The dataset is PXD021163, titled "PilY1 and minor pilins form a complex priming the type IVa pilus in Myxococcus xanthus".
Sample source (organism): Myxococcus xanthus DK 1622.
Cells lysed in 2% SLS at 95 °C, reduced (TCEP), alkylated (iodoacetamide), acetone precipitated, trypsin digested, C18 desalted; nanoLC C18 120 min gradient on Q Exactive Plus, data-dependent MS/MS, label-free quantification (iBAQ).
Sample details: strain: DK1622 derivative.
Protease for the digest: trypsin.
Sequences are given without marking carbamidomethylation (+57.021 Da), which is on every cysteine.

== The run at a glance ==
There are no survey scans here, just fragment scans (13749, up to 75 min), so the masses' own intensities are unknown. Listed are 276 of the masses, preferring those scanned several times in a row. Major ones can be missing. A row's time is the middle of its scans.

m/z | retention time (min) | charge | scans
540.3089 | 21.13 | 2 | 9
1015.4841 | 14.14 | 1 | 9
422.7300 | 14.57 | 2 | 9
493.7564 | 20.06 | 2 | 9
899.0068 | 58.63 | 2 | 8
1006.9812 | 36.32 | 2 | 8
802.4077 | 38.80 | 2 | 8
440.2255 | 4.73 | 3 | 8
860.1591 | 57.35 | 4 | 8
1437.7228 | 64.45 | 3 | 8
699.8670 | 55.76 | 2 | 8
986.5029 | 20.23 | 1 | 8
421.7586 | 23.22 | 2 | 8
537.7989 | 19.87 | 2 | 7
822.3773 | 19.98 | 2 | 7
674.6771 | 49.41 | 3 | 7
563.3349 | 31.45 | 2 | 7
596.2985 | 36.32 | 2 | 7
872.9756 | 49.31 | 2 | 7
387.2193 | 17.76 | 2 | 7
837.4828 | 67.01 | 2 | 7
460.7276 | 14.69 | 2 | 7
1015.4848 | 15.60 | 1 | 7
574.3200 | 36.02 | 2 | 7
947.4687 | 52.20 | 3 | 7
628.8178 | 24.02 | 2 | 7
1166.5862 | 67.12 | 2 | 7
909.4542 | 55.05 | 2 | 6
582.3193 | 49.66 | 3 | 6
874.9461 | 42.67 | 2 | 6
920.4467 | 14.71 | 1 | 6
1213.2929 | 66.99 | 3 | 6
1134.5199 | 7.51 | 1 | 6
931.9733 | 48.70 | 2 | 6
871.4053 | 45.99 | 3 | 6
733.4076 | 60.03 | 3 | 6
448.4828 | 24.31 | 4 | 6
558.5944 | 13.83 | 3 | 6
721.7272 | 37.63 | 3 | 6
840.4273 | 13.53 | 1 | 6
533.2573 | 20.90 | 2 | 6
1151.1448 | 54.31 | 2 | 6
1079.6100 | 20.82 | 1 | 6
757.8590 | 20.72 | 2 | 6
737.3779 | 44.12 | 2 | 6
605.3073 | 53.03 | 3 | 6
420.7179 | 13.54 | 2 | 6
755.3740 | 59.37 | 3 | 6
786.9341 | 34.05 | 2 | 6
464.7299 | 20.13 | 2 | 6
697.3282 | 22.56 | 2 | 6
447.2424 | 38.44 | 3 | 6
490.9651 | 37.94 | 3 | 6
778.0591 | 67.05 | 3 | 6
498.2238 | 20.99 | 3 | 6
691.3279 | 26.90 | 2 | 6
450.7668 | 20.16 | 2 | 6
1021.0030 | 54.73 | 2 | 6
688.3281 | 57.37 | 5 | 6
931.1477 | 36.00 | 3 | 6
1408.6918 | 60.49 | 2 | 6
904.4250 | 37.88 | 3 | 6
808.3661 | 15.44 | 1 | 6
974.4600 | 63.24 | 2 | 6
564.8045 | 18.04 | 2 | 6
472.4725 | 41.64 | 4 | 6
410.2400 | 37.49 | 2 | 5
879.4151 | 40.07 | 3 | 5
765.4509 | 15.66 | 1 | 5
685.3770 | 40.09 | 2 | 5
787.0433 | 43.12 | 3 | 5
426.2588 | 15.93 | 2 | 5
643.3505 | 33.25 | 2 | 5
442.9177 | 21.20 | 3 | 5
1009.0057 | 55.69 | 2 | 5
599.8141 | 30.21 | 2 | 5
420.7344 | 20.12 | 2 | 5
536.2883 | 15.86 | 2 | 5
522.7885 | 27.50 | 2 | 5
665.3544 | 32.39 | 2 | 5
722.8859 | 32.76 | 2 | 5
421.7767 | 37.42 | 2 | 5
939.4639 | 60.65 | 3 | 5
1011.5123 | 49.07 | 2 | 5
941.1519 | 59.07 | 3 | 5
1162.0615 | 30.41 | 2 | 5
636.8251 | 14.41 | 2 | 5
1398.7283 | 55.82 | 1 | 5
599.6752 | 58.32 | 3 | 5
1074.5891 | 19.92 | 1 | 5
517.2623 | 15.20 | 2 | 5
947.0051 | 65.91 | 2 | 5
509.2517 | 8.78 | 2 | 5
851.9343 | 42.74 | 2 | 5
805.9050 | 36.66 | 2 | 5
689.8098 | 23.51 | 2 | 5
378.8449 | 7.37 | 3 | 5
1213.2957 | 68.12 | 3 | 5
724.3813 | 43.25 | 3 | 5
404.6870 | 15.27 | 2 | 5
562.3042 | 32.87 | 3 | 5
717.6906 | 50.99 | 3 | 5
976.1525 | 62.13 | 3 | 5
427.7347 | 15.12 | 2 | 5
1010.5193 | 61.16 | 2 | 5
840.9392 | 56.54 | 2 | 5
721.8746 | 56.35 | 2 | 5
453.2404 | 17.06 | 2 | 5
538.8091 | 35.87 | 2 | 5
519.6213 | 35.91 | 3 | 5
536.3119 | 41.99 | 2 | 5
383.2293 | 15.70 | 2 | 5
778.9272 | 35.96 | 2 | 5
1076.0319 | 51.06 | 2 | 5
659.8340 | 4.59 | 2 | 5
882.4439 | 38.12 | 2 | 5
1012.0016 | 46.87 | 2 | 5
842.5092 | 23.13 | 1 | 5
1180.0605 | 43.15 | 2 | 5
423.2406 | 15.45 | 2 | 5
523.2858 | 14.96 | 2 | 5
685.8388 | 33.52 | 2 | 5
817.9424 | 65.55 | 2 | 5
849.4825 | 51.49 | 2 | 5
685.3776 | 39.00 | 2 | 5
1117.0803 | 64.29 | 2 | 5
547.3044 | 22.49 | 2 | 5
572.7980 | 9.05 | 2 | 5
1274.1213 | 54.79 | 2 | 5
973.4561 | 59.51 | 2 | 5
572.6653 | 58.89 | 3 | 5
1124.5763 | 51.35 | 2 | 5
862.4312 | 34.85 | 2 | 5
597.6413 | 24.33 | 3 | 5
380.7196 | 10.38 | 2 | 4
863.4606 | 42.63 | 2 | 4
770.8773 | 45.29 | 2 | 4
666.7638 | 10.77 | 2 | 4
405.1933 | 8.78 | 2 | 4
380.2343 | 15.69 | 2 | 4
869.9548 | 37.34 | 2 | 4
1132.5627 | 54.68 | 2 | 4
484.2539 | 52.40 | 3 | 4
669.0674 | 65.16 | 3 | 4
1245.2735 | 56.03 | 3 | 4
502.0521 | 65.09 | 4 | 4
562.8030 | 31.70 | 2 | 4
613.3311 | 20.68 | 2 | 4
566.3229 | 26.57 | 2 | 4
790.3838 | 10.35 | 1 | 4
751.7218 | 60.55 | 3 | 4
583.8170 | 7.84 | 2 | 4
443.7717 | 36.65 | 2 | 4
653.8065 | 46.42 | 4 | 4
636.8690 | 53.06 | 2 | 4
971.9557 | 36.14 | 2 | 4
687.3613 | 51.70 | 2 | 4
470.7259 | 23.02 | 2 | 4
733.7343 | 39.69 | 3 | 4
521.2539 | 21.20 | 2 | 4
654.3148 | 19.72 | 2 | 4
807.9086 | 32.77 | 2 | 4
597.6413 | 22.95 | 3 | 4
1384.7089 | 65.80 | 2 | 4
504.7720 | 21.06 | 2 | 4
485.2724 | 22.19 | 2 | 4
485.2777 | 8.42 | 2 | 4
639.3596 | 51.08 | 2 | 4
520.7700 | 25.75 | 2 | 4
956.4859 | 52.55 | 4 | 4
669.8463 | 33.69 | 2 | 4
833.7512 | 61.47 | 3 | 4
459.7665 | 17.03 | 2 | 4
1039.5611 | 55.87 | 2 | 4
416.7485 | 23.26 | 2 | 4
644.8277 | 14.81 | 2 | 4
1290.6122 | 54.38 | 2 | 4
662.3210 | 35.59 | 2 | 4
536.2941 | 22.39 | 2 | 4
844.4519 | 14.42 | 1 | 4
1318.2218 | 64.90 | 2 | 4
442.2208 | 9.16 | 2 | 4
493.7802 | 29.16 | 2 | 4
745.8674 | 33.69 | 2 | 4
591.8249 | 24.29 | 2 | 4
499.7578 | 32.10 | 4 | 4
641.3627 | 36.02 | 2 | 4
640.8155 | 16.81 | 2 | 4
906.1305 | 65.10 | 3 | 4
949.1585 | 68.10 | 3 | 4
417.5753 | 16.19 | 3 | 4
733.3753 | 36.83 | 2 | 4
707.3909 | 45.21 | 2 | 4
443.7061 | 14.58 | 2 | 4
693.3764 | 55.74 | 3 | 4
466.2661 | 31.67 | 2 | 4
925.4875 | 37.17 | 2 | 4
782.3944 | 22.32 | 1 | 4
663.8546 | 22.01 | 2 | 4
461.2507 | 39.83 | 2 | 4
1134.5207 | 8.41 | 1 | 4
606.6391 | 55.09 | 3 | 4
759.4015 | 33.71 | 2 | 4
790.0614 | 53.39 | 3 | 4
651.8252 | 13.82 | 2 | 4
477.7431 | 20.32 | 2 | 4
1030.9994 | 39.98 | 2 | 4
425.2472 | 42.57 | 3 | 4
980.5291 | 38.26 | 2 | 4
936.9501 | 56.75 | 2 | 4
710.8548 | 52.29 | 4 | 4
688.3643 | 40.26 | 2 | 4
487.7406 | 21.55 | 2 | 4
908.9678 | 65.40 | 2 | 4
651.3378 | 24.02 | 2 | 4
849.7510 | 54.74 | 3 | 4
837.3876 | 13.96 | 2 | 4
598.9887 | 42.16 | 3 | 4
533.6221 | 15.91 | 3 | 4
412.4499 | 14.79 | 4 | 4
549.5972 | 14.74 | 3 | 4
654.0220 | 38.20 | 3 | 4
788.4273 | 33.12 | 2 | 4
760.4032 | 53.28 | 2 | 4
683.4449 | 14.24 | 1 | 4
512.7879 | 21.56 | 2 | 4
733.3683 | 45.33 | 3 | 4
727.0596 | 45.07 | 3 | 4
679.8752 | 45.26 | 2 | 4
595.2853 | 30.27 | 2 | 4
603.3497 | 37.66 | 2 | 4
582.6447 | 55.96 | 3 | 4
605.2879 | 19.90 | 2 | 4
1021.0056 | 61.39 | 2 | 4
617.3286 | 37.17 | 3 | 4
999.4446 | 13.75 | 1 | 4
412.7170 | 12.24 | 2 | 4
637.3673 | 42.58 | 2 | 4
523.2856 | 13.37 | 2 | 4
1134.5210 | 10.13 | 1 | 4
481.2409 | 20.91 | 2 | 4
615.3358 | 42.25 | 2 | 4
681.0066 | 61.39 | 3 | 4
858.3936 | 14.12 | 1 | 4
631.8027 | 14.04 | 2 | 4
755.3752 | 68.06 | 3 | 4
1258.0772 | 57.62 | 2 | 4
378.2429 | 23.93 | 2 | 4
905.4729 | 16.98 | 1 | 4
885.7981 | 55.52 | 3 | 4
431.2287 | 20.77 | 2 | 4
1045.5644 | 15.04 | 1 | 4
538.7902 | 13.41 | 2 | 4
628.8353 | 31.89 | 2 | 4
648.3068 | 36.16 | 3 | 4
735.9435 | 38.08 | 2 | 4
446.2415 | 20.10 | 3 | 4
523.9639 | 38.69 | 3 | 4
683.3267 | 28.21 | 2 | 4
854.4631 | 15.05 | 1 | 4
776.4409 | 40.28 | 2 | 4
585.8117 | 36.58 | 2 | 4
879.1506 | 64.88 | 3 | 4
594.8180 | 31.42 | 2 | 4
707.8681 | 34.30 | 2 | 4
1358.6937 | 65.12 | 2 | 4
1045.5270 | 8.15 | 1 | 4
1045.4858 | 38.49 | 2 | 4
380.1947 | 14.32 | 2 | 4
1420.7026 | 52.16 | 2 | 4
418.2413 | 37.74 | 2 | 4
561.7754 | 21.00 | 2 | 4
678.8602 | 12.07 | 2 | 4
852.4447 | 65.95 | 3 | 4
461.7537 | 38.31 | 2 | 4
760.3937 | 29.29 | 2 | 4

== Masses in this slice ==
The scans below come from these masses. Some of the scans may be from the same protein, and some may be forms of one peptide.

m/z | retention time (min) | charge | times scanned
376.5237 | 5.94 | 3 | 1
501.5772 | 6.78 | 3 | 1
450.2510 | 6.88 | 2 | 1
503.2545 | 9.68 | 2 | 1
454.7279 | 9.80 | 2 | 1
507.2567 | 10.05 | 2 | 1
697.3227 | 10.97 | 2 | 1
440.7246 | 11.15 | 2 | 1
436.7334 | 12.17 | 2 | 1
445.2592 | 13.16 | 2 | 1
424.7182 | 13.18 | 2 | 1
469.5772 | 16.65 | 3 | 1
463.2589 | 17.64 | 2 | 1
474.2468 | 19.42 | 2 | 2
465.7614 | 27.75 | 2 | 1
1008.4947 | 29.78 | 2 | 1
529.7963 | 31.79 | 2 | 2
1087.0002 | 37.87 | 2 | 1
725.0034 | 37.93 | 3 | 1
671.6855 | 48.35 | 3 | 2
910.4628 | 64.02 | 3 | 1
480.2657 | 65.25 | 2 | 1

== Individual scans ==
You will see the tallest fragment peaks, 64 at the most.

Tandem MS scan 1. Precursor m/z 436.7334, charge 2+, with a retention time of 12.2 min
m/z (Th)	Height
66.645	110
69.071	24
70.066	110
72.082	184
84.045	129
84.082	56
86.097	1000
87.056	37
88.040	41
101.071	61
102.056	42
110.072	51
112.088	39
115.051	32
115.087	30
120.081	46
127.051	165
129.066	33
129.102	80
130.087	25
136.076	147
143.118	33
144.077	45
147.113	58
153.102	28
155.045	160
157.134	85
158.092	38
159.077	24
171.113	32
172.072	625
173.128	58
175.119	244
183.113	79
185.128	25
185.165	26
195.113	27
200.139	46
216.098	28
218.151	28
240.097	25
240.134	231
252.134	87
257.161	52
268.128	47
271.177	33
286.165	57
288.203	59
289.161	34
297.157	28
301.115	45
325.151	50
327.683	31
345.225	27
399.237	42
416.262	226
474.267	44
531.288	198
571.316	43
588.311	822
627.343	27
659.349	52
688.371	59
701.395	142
Likeliest peptide: GNIGDQIR
Reliability: secure, 99%
From: Cytochrome P450 family protein (MXAN_1743, Q1DBI0)
Annotated peaks:
84.045	Q-NH3 immonium
86.097	L/I immonium
87.056	N immonium
88.040	D immonium
101.071	Q immonium
112.088	R-NH3 immonium
143.118	int(IG-CO)
144.077	a2
155.045	b2-NH3
158.092	y1-NH3
171.113	int(IG)
172.072	b2
175.119	y1
257.161	a3
268.128	b3-NH3
271.177	y2-NH3
288.203	y2
301.115	int(GDQ)
325.151	b4-NH3
399.237	y3-NH3
416.262	y3
531.288	y4
588.311	y5
701.395	y6

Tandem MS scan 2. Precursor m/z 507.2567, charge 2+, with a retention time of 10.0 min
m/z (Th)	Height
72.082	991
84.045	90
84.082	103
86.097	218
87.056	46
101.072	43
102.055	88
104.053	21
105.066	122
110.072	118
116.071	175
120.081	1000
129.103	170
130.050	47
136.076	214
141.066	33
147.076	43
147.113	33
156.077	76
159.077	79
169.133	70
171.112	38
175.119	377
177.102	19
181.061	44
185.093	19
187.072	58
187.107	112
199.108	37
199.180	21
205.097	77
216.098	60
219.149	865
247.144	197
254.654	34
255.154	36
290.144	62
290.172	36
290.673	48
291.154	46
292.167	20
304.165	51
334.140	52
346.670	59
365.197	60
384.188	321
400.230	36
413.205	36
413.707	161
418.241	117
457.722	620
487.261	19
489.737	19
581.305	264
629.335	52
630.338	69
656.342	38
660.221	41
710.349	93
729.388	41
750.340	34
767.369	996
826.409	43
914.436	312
Likeliest peptide: VFGEYKDR
Reliability: secure, 99%
From: Large ribosomal subunit protein bL17 (rplQ, Q1D747)
Annotated peaks:
72.082	V immonium
84.045	E-H2O immonium
84.082	K-NH3 immonium
102.055	E immonium
120.081	F immonium
136.076	Y immonium
159.077	int(GE-CO)
175.119	y1
177.102	int(FG-CO)
187.072	int(GE)
205.097	int(FG)
219.149	a2
247.144	b2
290.144	y2
291.154	y4^2+
292.167	int(YK)
304.165	b3
334.140	int(FGE)
346.670	y5-H2O^2+
384.188	y6^2+
400.230	y3-H2O
418.241	y3
457.722	y7^2+
581.305	y4
710.349	y5
750.340	y6-NH3
767.369	y6
914.436	y7

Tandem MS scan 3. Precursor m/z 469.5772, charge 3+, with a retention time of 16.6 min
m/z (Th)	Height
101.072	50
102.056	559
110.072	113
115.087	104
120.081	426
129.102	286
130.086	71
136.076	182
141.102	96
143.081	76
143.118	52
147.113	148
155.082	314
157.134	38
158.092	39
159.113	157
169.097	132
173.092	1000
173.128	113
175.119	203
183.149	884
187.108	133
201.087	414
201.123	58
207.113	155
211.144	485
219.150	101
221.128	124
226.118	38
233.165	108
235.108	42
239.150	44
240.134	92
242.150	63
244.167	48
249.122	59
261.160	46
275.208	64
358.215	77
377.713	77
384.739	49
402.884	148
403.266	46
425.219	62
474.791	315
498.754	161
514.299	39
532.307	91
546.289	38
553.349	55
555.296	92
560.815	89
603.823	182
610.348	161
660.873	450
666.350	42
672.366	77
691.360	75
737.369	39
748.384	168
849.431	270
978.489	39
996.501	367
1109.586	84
Likeliest peptide: AEPLFTSEEQKK
Reliability: secure, 99%
From: NADH dehydrogenase I, E subunit (MXAN_1086, Q1DDC7)
Annotated peaks:
101.072	Q immonium
102.056	E immonium
120.081	F immonium
129.102	y1-H2O
130.086	y1-NH3
147.113	y1
173.092	a2
201.087	b2
275.208	y2
358.215	int(PLF)
402.884	y10^3+
403.266	y3
425.219	y7^2+
498.754	y8^2+
514.299	y4-H2O
532.307	y4
546.289	y9-H2O^2+
555.296	y9^2+
603.823	y10^2+
748.384	y6
849.431	y7
978.489	y8-H2O
996.501	y8
1109.586	y9

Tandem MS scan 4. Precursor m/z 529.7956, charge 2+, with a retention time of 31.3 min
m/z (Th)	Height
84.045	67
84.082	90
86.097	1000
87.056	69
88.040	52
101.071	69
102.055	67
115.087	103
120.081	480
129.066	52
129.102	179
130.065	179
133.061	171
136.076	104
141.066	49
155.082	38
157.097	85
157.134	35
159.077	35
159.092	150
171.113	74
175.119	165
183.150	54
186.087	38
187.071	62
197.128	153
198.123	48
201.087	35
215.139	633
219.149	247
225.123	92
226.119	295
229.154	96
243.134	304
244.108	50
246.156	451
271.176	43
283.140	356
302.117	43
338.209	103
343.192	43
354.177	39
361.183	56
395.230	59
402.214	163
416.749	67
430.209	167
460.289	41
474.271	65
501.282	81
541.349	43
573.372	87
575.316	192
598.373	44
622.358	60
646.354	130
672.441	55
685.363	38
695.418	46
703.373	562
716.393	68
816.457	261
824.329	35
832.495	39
Likeliest peptide: ELLGATLDAR
Reliability: secure, 99%
From: Uncharacterized protein (MXAN_0804, Q1DE56)
Annotated peaks:
84.045	E-H2O immonium
86.097	L/I immonium
88.040	D immonium
101.071	int(GA-CO)
102.055	a1
129.066	int(GA)
159.077	int(DA-CO)
171.113	int(LG)
175.119	y1
187.071	int(DA)
215.139	a2
225.123	b2-H2O
243.134	b2
246.156	y2
338.209	b3-H2O
361.183	y3
395.230	b4-H2O
474.271	y4
575.316	y5
646.354	y6
685.363	y7-H2O
703.373	y7
816.457	y8

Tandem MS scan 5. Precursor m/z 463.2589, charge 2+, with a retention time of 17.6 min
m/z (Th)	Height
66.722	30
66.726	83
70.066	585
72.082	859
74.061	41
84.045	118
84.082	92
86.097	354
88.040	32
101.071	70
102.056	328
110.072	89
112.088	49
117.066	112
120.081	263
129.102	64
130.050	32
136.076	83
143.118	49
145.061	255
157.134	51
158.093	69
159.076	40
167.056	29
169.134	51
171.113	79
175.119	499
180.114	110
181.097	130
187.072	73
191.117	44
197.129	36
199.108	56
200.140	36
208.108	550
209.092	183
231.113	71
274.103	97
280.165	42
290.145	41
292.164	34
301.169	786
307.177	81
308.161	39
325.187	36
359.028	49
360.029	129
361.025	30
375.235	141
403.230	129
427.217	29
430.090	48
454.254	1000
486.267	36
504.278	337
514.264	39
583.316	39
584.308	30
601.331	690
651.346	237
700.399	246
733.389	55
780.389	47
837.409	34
Likeliest peptide: QPVPTLDR
Reliability: secure, 99%
From: Transketolase (tkt, Q1CVV7)
Annotated peaks:
70.066	P immonium
72.082	V immonium
74.061	T immonium
84.045	Q-NH3 immonium
86.097	L/I immonium
88.040	D immonium
101.071	a1
112.088	R-NH3 immonium
158.093	y1-NH3
169.134	int(PV-CO)
171.113	int(PT-CO)
175.119	y1
181.097	int(PT-H2O)
197.129	int(PV)
199.108	int(PT)
208.108	b2-H2O
209.092	b2-NH3
290.145	y2
292.164	y5-H2O^2+
301.169	y5^2+
307.177	b3-H2O
308.161	b3-NH3
325.187	b3
403.230	y3
427.217	int(PTLD)
454.254	p-H2O^2+
486.267	y4-H2O
504.278	y4
583.316	y5-H2O
584.308	y5-NH3
601.331	y5
700.399	y6
733.389	b7-H2O

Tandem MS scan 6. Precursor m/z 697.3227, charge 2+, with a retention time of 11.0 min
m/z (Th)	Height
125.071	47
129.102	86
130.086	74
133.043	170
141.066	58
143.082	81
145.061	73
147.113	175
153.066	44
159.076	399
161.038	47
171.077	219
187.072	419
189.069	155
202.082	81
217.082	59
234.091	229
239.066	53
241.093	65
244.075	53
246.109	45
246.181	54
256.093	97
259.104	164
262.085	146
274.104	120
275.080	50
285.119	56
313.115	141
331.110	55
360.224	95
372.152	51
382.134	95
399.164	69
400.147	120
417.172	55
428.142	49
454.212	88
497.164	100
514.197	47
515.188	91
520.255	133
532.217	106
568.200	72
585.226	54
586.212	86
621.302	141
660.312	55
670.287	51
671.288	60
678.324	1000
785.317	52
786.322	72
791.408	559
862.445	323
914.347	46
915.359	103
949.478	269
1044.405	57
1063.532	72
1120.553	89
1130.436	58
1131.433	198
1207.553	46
Likeliest peptide: DASGNSAIGTCNVK
Reliability: secure, 99%
From: Lipoprotein (MXAN_7000, Q1CWW0)
Annotated peaks:
129.102	y1-H2O
130.086	y1-NH3
133.043	C(cam) immonium
145.061	int(SG)
147.113	y1
159.076	a2
187.072	b2
202.082	int(NS)
241.093	int(SGN-H2O)
246.109	a3
246.181	y2
256.093	b3-H2O
259.104	int(SGN)
274.104	b3
275.080	int(CN)
313.115	b4-H2O
360.224	y3
428.142	b5-NH3
520.255	y4
585.226	b7-H2O
586.212	b7-NH3
621.302	y5
660.312	y6-H2O
678.324	y6
791.408	y7
862.445	y8
949.478	y9
1131.433	b12-NH3
Further peaks fit a co-eluting peptide: CTSEEDTDCFK, charge 2, m/z 696.26; its peaks: b2 262.085, y3 454.212, y5 670.287, y6 785.317, y9 1130.436

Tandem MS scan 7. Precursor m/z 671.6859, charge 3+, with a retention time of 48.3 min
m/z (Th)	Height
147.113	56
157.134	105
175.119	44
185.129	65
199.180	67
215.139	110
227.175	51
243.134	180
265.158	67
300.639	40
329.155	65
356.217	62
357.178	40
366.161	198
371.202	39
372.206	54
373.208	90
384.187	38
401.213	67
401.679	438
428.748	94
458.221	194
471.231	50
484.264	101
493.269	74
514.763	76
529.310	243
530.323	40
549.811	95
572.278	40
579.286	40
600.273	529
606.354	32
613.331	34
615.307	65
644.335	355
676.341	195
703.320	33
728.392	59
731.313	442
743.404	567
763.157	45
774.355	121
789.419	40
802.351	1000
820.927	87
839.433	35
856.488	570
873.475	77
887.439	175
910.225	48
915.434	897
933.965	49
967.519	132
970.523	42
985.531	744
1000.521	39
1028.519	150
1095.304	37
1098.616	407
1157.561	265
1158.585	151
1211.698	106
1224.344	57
Likeliest peptide: RGDAAEMALLELVDRPEK
Reliability: secure, 99%
From: Large ribosomal subunit protein bL17 (rplQ, Q1D747)
Annotated peaks:
147.113	y1
157.134	int(AL-CO)
185.129	int(AL)
199.180	int(LL-CO)
215.139	int(LE-CO)
227.175	int(LL)
243.134	int(LE)
265.158	y4^2+
300.639	b6^2+
329.155	b3
356.217	int(LLE)
366.161	b7^2+
371.202	int(VDR)
372.206	y6^2+
373.208	y3
401.679	b8^2+
428.748	y7^2+
458.221	b9^2+
471.231	b5
484.264	y8-H2O^2+
493.269	y8^2+
514.763	b10^2+
529.310	y4
549.811	y9^2+
572.278	a6
579.286	b11^2+
600.273	b6
606.354	y10^2+
644.335	y5
703.320	a7
731.313	b7
743.404	y6
774.355	a8
802.351	b8
820.927	b15^2+
856.488	y7
887.439	a9
915.434	b9
933.965	b17^2+
967.519	y8-H2O
985.531	y8
1000.521	a10
1028.519	b10
1098.616	y9
1157.561	b11
1211.698	y10

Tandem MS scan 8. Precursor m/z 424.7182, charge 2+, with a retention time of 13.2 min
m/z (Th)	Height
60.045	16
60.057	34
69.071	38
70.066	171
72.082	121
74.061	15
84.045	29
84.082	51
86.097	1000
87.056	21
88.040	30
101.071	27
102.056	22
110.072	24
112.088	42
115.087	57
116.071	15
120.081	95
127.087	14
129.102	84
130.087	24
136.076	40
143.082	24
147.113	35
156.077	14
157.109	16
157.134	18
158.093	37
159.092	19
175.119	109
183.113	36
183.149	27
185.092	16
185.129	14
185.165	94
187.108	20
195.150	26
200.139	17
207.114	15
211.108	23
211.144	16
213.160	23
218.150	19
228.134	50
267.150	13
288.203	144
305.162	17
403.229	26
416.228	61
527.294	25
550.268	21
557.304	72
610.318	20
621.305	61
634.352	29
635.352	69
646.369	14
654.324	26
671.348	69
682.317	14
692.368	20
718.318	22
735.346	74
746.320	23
Likeliest peptide: INAM[Oxidation]DLR
Reliability: secure, 99%
From: Uncharacterized protein (MXAN_5628, Q1D0Q6)
Annotated peaks:
86.097	L/I immonium
87.056	N immonium
88.040	D immonium
112.088	R-NH3 immonium
157.109	y1-H2O
158.093	y1-NH3
175.119	y1
200.139	a2
211.108	b2-NH3
228.134	b2
288.203	y2
403.229	y3
550.268	y4
557.304	y5-CH4SO
610.318	b6-CH4SO
621.305	y5
671.348	y6-CH4SO
718.318	y6-NH3
735.346	y6

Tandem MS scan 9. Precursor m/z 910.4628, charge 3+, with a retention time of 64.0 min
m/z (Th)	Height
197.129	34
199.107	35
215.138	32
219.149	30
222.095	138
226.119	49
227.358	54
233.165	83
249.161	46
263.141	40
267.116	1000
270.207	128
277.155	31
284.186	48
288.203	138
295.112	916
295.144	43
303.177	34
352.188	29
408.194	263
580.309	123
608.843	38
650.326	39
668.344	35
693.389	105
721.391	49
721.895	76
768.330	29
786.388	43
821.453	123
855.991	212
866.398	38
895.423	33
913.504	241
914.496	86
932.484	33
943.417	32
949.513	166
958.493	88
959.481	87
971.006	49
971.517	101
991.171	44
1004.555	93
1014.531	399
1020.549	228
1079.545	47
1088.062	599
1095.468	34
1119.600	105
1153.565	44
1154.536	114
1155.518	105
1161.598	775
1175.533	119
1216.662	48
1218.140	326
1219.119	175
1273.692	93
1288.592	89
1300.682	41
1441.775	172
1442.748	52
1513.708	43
Likeliest peptide: MYIFFSDDRIPAGPVAQQLYELR
Reliability: secure, 99%
From: Uncharacterized protein (MXAN_5628, Q1D0Q6)
Annotated peaks:
197.129	int(PV)
226.119	int(PAG)
249.161	int(YI-CO)
267.116	a2
277.155	int(YI)
288.203	y2
295.112	b2
295.144	int(FF)
408.194	b3
580.309	y4
608.843	y10^2+
693.389	y5
721.391	y13^2+
721.895	y13^2+ isotope
821.453	y6
855.991	y15^2+
913.504	y16^2+
932.484	y7-NH3
949.513	y7
971.006	y17^2+
1014.531	y18^2+
1020.549	y8
1079.545	y19-NH3^2+
1088.062	y19^2+
1119.600	y9
1161.598	y20^2+
1175.533	b9
1216.662	y10
1218.140	y21^2+
1273.692	y11
1288.592	b10
1441.775	y13
1513.708	b13

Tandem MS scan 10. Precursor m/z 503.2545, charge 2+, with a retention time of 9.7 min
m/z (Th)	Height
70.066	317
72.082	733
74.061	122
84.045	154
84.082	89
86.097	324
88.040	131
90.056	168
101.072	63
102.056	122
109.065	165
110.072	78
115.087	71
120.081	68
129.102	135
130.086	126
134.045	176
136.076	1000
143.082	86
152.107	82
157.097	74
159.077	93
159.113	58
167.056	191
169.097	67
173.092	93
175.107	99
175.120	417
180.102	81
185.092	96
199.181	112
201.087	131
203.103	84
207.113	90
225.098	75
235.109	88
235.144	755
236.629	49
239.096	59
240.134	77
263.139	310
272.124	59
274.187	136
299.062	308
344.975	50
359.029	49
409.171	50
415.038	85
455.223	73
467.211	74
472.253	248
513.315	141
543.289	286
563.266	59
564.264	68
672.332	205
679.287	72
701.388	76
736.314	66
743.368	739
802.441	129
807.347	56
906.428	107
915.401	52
Likeliest peptide: VYAEAPAER
Reliability: secure, 99%
From: HAD-superfamily hydrolase, subfamily IIB (MXAN_3281, Q1D793)
Annotated peaks:
70.066	P immonium
72.082	V immonium
84.045	E-H2O immonium
102.056	E immonium
136.076	Y immonium
169.097	int(AP)
173.092	int(AE-CO)
175.120	y1
201.087	int(AE)
207.113	int(YA-CO)
235.109	int(YA)
235.144	a2
236.629	y4^2+
240.134	int(APA)
263.139	b2
272.124	int(AEA)
455.223	y4-NH3
472.253	y4
543.289	y5
672.332	y6
743.368	y7
906.428	y8

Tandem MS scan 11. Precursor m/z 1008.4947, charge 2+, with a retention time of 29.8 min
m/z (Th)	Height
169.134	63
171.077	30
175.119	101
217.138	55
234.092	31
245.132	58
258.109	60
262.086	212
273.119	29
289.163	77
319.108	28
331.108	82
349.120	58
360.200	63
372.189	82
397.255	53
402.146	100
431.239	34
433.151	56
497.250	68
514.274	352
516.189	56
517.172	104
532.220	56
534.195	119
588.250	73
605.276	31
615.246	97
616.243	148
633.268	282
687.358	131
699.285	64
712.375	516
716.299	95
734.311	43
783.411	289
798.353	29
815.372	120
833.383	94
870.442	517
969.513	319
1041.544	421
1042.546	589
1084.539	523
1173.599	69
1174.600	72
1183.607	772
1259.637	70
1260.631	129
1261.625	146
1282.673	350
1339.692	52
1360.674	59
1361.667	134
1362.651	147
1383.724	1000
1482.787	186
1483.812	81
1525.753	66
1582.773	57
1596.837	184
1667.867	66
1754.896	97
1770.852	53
Likeliest peptide: TCSANVTVVDVSAPTPGANR
Reliability: secure, 99%
From: Lipoprotein (MXAN_7000, Q1CWW0)
Annotated peaks:
175.119	y1
234.092	a2
262.086	b2
273.119	int(SAN)
289.163	y2
319.108	int(CSA)
331.108	b3-H2O
349.120	b3
360.200	y3
372.189	int(SANV)
402.146	b4-H2O
433.151	int(CSAN)
497.250	y5-NH3
514.274	y5
516.189	b5-H2O
517.172	b5-NH3
534.195	b5
605.276	a6
616.243	b6-NH3
633.268	b6
712.375	y7
716.299	b7-H2O
734.311	b7
783.411	y8
815.372	b8-H2O
833.383	b8
870.442	y9
969.513	y10
1084.539	y11
1183.607	y12
1282.673	y13
1383.724	y14
1482.787	y15
1596.837	y16
1667.867	y17
1754.896	y18

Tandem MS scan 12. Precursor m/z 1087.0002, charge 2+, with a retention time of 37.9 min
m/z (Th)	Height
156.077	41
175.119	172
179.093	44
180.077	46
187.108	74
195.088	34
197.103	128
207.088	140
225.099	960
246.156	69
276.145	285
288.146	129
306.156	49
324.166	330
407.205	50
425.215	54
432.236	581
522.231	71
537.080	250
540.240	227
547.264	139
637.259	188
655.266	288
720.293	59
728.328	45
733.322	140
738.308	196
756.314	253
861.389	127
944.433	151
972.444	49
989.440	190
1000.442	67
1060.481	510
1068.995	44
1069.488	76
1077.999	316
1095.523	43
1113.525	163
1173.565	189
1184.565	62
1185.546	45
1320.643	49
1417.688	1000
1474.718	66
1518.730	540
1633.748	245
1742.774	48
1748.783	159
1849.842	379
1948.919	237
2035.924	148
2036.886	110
Likeliest peptide: HSVTDDTPFIAQQGEDWAR
Reliability: secure, 99%
From: Cytochrome P450 family protein (MXAN_1743, Q1DBI0)
Annotated peaks:
175.119	y1
187.108	int(SV)
197.103	a2
207.088	b2-H2O
225.099	b2
246.156	y2
306.156	b3-H2O
324.166	b3
407.205	b4-H2O
425.215	b4
432.236	y3
522.231	b5-H2O
540.240	b5
547.264	y4
637.259	b6-H2O
655.266	b6
733.322	y6
738.308	b7-H2O
756.314	b7
861.389	y7
972.444	a9
989.440	y8
1000.442	b9
1060.481	y9
1077.999	p-H2O^2+
1095.523	b10-H2O
1113.525	b10
1173.565	y10
1184.565	b11
1320.643	y11
1417.688	y12
1518.730	y13
1633.748	y14
1748.783	y15
1849.842	y16
1948.919	y17
2035.924	y18

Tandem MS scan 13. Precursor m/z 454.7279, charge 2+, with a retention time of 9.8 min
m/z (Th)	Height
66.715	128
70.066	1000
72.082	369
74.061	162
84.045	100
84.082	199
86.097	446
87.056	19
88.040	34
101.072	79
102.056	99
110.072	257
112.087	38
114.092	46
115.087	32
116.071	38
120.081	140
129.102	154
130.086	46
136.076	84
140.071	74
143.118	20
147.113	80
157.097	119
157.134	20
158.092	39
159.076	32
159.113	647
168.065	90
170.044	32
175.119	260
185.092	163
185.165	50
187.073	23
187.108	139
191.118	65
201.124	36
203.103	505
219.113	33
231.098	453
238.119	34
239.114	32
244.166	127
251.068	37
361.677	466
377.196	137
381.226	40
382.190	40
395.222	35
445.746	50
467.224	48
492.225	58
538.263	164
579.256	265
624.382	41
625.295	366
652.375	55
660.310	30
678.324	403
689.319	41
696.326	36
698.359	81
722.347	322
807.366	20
Likeliest peptide: SVPSAYER
Reliability: secure, 99%
From: Lipoprotein (MXAN_1231, Q1DCY3)
Annotated peaks:
70.066	P immonium
72.082	V immonium
84.045	E-H2O immonium
102.056	E immonium
112.087	R-NH3 immonium
136.076	Y immonium
157.097	int(PS-CO)
158.092	y1-NH3
159.076	int(SA)
159.113	a2
175.119	y1
185.092	int(PS)
187.108	b2
361.677	y6^2+
467.224	y3
538.263	y4
625.295	y5
722.347	y6
Further peaks fit a co-eluting peptide: TEVSDMAR, charge 2, m/z 454.71; its peaks: b2 231.098, y3 377.196, y4 492.225, y5 579.256, y6 678.324, y7 807.366

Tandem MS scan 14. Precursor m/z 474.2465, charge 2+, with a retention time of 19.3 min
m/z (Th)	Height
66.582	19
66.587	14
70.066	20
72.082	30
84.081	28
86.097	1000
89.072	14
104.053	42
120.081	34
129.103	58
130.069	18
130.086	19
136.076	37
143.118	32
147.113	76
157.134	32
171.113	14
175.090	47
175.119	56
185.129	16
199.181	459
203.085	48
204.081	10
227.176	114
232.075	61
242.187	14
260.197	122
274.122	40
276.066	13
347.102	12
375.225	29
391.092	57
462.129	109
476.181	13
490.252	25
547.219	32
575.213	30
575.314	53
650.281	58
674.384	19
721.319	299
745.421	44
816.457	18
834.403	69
Likeliest peptide: LLACDDIK
Reliability: secure, 99%
From: Lipoprotein (MXAN_7000, Q1CWW0)
Annotated peaks:
84.081	K-NH3 immonium
86.097	L/I immonium
129.103	y1-H2O
130.086	y1-NH3
147.113	y1
157.134	int(LA-CO)
185.129	int(LA)
199.181	a2
204.081	int(AC-CO)
227.176	b2
232.075	int(AC)
242.187	y2-H2O
260.197	y2
276.066	int(CD)
347.102	int(ACD)
375.225	y3
391.092	int(CDD)
462.129	int(ACDD)
490.252	y4
650.281	y5
721.319	y6
834.403	y7

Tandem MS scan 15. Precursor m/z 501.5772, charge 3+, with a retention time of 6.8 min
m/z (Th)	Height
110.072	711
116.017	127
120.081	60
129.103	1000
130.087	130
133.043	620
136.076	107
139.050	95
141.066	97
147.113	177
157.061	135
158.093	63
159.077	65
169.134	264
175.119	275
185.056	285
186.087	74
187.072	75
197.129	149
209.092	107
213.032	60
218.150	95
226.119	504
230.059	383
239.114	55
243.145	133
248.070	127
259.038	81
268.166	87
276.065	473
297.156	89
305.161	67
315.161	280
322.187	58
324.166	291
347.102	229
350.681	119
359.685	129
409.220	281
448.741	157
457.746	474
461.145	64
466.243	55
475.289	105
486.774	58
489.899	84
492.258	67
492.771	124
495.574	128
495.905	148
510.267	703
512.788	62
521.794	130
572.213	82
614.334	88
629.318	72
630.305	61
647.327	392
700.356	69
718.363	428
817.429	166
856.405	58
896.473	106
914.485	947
Likeliest peptide: CDANKPVAHTSFR
Reliability: secure, 99%
From: Uncharacterized protein (MXAN_5628, Q1D0Q6)
Annotated peaks:
110.072	H immonium
120.081	F immonium
133.043	a1
158.093	y1-NH3
159.077	int(DA-CO)
169.134	int(PV-CO)
175.119	y1
186.087	int(AN)
187.072	int(DA)
197.129	int(PV)
239.114	int(HT)
243.145	int(NK)
248.070	a2
268.166	int(PVA)
276.065	b2
305.161	y2-NH3
315.161	y5-H2O^2+
322.187	y2
324.166	y5^2+
347.102	b3
350.681	y6-H2O^2+
359.685	y6^2+
409.220	y3
448.741	y8-H2O^2+
457.746	y8^2+
461.145	b4
492.258	y4-H2O
495.574	p-H2O^3+
495.905	p-NH3^3+
510.267	y4
512.788	y9-H2O^2+
521.794	y9^2+
572.213	b5-NH3
614.334	y11^2+
629.318	y5-H2O
630.305	y5-NH3
647.327	y5
700.356	y6-H2O
718.363	y6
817.429	y7
856.405	b8
896.473	y8-H2O
914.485	y8

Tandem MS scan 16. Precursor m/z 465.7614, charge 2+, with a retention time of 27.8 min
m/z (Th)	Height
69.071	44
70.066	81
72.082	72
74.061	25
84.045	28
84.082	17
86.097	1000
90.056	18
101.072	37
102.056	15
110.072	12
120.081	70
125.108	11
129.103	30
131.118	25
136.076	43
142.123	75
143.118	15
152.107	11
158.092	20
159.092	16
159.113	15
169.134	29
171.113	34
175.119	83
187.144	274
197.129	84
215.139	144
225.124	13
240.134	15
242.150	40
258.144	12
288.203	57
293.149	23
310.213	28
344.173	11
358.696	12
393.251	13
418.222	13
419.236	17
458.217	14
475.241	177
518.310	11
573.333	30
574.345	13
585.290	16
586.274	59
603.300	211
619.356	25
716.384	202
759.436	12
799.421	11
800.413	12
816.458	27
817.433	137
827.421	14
Likeliest peptide: ITIQGGWR
Reliability: secure, 99%
From: Outer membrane protein beta-barrel domain-containing protein (MXAN_4025, Q1D569)
Annotated peaks:
74.061	T immonium
84.045	Q-NH3 immonium
86.097	L/I immonium
101.072	Q immonium
158.092	y1-NH3
159.092	W immonium
175.119	y1
187.144	a2
197.129	b2-H2O
215.139	b2
242.150	int(IQ)
310.213	b3-H2O
344.173	y2-NH3
358.696	y6^2+
418.222	y3
458.217	y4-NH3
475.241	y4
586.274	y5-NH3
603.300	y5
716.384	y6
799.421	y7-H2O
800.413	y7-NH3
817.433	y7

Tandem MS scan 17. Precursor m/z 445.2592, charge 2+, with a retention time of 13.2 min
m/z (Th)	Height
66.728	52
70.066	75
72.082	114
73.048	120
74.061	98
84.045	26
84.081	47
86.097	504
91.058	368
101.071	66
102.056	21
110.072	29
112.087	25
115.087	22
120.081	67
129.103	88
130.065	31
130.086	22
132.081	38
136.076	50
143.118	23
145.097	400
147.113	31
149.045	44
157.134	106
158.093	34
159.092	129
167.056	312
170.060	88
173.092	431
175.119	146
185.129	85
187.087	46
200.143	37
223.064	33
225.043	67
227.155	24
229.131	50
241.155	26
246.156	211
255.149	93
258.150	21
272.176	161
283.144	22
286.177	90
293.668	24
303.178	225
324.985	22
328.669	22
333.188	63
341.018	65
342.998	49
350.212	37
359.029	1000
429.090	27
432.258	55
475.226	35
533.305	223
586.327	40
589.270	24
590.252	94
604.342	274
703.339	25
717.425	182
Likeliest peptide: TALATVSAR
Reliability: secure, 99%
From: Cytochrome P450 family protein (MXAN_1743, Q1DBI0)
Annotated peaks:
72.082	V immonium
74.061	a1
86.097	L/I immonium
112.087	R-NH3 immonium
145.097	a2
157.134	int(AL-CO)
158.093	y1-NH3
173.092	b2
175.119	y1
185.129	int(AL)
229.131	y2-NH3
246.156	y2
258.150	y5-H2O^2+
286.177	b3
293.668	y6-H2O^2+
333.188	y3
350.212	y7-H2O^2+
432.258	y4
533.305	y5
586.327	y6-H2O
604.342	y6
717.425	y7

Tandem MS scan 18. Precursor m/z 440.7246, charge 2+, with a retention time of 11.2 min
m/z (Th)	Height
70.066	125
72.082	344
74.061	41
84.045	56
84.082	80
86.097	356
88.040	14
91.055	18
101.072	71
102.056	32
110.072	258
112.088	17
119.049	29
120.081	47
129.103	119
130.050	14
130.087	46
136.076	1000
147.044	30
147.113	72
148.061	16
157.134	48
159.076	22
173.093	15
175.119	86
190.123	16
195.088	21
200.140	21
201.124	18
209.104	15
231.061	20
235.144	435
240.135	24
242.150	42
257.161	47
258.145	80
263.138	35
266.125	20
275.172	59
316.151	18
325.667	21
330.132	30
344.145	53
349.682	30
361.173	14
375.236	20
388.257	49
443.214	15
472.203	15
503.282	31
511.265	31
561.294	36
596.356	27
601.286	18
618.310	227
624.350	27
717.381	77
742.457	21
Likeliest peptide: YVDDLQK
Reliability: secure, 99%
From: Chromosome segregation protein SMC (MXAN_3550, Q1D6I0)
Annotated peaks:
72.082	V immonium
84.045	Q-NH3 immonium
84.082	K-NH3 immonium
86.097	L/I immonium
88.040	D immonium
101.072	Q immonium
129.103	y1-H2O
130.087	y1-NH3
136.076	Y immonium
147.113	y1
231.061	int(DD)
235.144	a2
242.150	int(LQ)
257.161	y2-H2O
258.145	y2-NH3
263.138	b2
275.172	y2
330.132	int(VDD)
344.145	int(DDL)
388.257	y3
443.214	int(VDDL)
472.203	int(DDLQ)
503.282	y4
601.286	y5-NH3
618.310	y5
717.381	y6

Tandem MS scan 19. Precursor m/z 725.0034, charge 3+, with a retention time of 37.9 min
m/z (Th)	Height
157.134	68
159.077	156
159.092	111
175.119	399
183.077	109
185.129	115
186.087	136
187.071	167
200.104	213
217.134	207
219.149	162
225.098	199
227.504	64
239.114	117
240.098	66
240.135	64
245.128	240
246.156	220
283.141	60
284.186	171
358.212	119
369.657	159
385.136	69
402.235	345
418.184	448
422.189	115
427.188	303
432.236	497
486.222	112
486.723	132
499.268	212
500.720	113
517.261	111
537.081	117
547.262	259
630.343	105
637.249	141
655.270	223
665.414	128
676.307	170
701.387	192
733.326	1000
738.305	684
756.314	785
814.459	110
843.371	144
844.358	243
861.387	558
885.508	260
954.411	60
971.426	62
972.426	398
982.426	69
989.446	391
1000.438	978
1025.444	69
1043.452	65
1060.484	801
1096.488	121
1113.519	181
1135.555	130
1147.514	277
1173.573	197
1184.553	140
Same neutral mass as scan 12, at another charge and at about the same time. The peaks in common include that scan's y2, y3, y4, y6, y7, y8, y9 and y10.
Likeliest peptide: HSVTDDTPFIAQQGEDWAR
Reliability: secure, 99%
From: Cytochrome P450 family protein (MXAN_1743, Q1DBI0)
Annotated peaks:
157.134	int(IA-CO)
159.077	int(GE-CO)
159.092	W immonium
175.119	y1
185.129	int(IA)
186.087	int(QG)
187.071	int(GE)
200.104	int(AQ)
217.134	int(PF-CO)
225.098	b2
245.128	int(PF)
246.156	y2
358.212	int(PFI)
369.657	b7-H2O^2+
418.184	b8-H2O^2+
422.189	y7-H2O^2+
427.188	b8^2+
432.236	y3
486.222	y8-H2O^2+
486.723	y8-H2O^2+ isotope
500.720	b9^2+
547.262	y4
655.270	b6
676.307	y5
733.326	y6
738.305	b7-H2O
756.314	b7
843.371	y7-H2O
844.358	y7-NH3
861.387	y7
971.426	y8-H2O
972.426	y8-NH3
982.426	b9-H2O
989.446	y8
1000.438	b9
1043.452	y9-NH3
1060.484	y9
1113.519	b10
1173.573	y10
1184.553	b11

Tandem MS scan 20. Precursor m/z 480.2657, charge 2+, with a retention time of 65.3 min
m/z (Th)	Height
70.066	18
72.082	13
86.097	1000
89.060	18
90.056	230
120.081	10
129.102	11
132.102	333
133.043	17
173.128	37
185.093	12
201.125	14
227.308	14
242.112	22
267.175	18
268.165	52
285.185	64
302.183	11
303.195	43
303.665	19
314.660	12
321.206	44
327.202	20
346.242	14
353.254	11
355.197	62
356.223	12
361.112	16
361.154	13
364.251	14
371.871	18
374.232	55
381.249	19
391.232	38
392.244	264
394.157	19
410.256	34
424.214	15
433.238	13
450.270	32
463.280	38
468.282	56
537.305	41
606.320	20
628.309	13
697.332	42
Likeliest peptide: SPGLLCSLL
Reliability: secure, 99%
From: Lipoprotein (MXAN_7000, Q1CWW0)
Annotated peaks:
70.066	P immonium
86.097	L/I immonium
132.102	y1
133.043	C(cam) immonium
173.128	int(SL-CO)
185.093	b2
201.125	int(SL)
242.112	b3
268.165	int(PGL)
327.202	a4
355.197	b4
361.154	int(LCS)
381.249	int(PGLL)
450.270	b5-H2O
468.282	b5
628.309	b6
697.332	b7-H2O

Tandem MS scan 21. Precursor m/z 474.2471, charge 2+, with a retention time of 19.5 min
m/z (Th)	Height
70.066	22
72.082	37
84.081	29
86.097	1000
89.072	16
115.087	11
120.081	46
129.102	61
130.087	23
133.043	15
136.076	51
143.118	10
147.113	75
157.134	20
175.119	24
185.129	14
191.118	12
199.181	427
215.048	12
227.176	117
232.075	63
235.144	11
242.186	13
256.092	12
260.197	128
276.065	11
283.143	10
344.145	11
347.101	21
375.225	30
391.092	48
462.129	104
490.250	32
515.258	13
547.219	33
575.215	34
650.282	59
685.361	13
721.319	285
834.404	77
Same precursor as scan 14 and at about the same time. The peaks in common include scan 14's b2, y1, y2, y3, y4, y5, y6 and y7.
Likeliest peptide: LLACDDIK
Reliability: secure, 99%
From: Lipoprotein (MXAN_7000, Q1CWW0)
Annotated peaks:
84.081	K-NH3 immonium
86.097	L/I immonium
129.102	y1-H2O
130.087	y1-NH3
133.043	C(cam) immonium
147.113	y1
157.134	int(LA-CO)
185.129	int(LA)
199.181	a2
227.176	b2
232.075	int(AC)
242.186	y2-H2O
260.197	y2
276.065	int(CD)
344.145	int(DDI)
347.101	int(ACD)
375.225	y3
391.092	int(CDD)
462.129	int(ACDD)
490.250	y4
650.282	y5
721.319	y6
834.404	y7

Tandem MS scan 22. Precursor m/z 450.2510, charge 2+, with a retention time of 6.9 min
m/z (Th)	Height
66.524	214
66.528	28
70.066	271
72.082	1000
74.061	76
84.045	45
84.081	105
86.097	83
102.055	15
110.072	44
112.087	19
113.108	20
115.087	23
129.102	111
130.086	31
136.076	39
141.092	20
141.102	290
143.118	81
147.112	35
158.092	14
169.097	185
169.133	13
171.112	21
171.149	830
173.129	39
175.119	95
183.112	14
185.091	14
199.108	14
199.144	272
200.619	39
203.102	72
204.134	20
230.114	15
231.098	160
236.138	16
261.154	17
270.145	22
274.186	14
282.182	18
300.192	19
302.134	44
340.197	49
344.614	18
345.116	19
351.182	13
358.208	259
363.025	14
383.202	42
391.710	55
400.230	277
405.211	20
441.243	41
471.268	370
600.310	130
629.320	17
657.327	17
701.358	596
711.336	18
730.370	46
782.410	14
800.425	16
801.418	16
Likeliest peptide: VVTEAPAGR
Reliability: secure, 99%
From: Uncharacterized protein (MXAN_0804, Q1DE56)
Annotated peaks:
70.066	P immonium
72.082	V immonium
74.061	T immonium
84.045	E-H2O immonium
102.055	E immonium
112.087	R-NH3 immonium
141.102	int(AP-CO)
158.092	y1-NH3
169.097	int(AP)
171.149	a2
175.119	y1
199.144	b2
200.619	y4^2+
203.102	int(TE-CO)
231.098	int(TE)
236.138	y5^2+
282.182	b3-H2O
300.192	b3
302.134	int(TEA)
351.182	y7^2+
383.202	y4-NH3
391.710	y8-H2O^2+
400.230	y4
441.243	p-H2O^2+
471.268	y5
600.310	y6
701.358	y7
782.410	y8-H2O
800.425	y8

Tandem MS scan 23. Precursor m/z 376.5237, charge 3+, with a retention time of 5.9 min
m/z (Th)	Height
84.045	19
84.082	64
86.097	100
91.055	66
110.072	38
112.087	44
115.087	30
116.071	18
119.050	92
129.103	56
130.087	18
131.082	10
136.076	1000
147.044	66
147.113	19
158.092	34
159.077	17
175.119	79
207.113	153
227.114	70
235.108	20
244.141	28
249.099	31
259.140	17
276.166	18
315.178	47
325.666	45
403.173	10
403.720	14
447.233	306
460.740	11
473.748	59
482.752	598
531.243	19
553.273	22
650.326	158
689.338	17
Likeliest peptide: YASRPGGYTR
Reliability: secure, 99%
From: Large ribosomal subunit protein bL17 (rplQ, Q1D747)
Annotated peaks:
112.087	R-NH3 immonium
131.082	int(AS-CO)
136.076	Y immonium
158.092	y1-NH3
159.077	int(AS)
175.119	y1
207.113	a2
235.108	b2
244.141	int(SR)
259.140	y2-NH3
276.166	y2
315.178	int(ASR)
325.666	y6^2+
403.720	y7^2+
447.233	y8^2+
473.748	y9-H2O^2+
482.752	y9^2+
553.273	y5
650.326	y6
689.338	b7

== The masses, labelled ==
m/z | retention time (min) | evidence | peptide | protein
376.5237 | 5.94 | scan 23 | YASRPGGYTR | rplQ
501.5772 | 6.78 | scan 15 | CDANKPVAHTSFR | Uncharacterized protein (Q1D0Q6)
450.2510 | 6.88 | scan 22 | VVTEAPAGR | Uncharacterized protein (Q1DE56)
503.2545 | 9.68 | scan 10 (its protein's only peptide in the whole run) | VYAEAPAER | HAD-superfamily hydrolase, subfamily IIB (Q1D793) (rests on one peptide)
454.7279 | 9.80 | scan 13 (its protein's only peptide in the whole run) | SVPSAYER | Lipoprotein (Q1DCY3) (rests on one peptide)
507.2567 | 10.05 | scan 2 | VFGEYKDR | rplQ
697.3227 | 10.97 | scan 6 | DASGNSAIGTCNVK | Lipoprotein (Q1CWW0)
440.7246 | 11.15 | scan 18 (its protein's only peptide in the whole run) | YVDDLQK | Chromosome segregation protein SMC (Q1D6I0) (rests on one peptide)
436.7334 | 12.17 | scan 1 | GNIGDQIR | Cytochrome P450 family protein (Q1DBI0)
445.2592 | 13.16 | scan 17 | TALATVSAR | Cytochrome P450 family protein (Q1DBI0)
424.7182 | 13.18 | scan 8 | INAM[Oxidation]DLR | Uncharacterized protein (Q1D0Q6)
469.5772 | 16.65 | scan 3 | AEPLFTSEEQKK | NADH dehydrogenase I, E subunit (Q1DDC7)
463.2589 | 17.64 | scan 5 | QPVPTLDR | tkt
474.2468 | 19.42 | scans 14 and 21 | LLACDDIK | Lipoprotein (Q1CWW0)
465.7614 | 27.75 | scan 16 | ITIQGGWR | Outer membrane protein beta-barrel domain-containing protein (Q1D569)
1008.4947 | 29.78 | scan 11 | TCSANVTVVDVSAPTPGANR | Lipoprotein (Q1CWW0)
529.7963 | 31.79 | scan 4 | ELLGATLDAR | Uncharacterized protein (Q1DE56)
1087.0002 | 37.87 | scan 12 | HSVTDDTPFIAQQGEDWAR | Cytochrome P450 family protein (Q1DBI0)
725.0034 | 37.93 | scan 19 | HSVTDDTPFIAQQGEDWAR | Cytochrome P450 family protein (Q1DBI0)
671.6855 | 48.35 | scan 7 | RGDAAEMALLELVDRPEK | rplQ
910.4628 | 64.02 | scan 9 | MYIFFSDDRIPAGPVAQQLYELR | Uncharacterized protein (Q1D0Q6)
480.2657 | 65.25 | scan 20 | SPGLLCSLL | Lipoprotein (Q1CWW0)

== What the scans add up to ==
- Scans 1, 12, 17 and 19: 3 peptides of Cytochrome P450 family protein (MXAN_1743, Q1DBI0). These scans cover residues 90-116 and 418-426 of its 478 residues.
- Scans 2, 7 and 23: 3 peptides of Large ribosomal subunit protein bL17 (rplQ, Q1D747). These scans cover residues 79-96 and 104-121 of its 139 residues.
- Scans 4 and 22: 2 peptides of Uncharacterized protein (MXAN_0804, Q1DE56). These scans cover residues 148-157 and 292-300 of its 630 residues.
- Scans 6, 11, 14, 20 and 21: 4 peptides of Lipoprotein (MXAN_7000, Q1CWW0). These scans cover residues 221-240, 297-304, 335-348 and 376-384 of its 384 residues.
- Scans 8, 9 and 15: 3 peptides of Uncharacterized protein (MXAN_5628, Q1D0Q6). These scans cover residues 132-144, 154-176 and 181-187 of its 246 residues.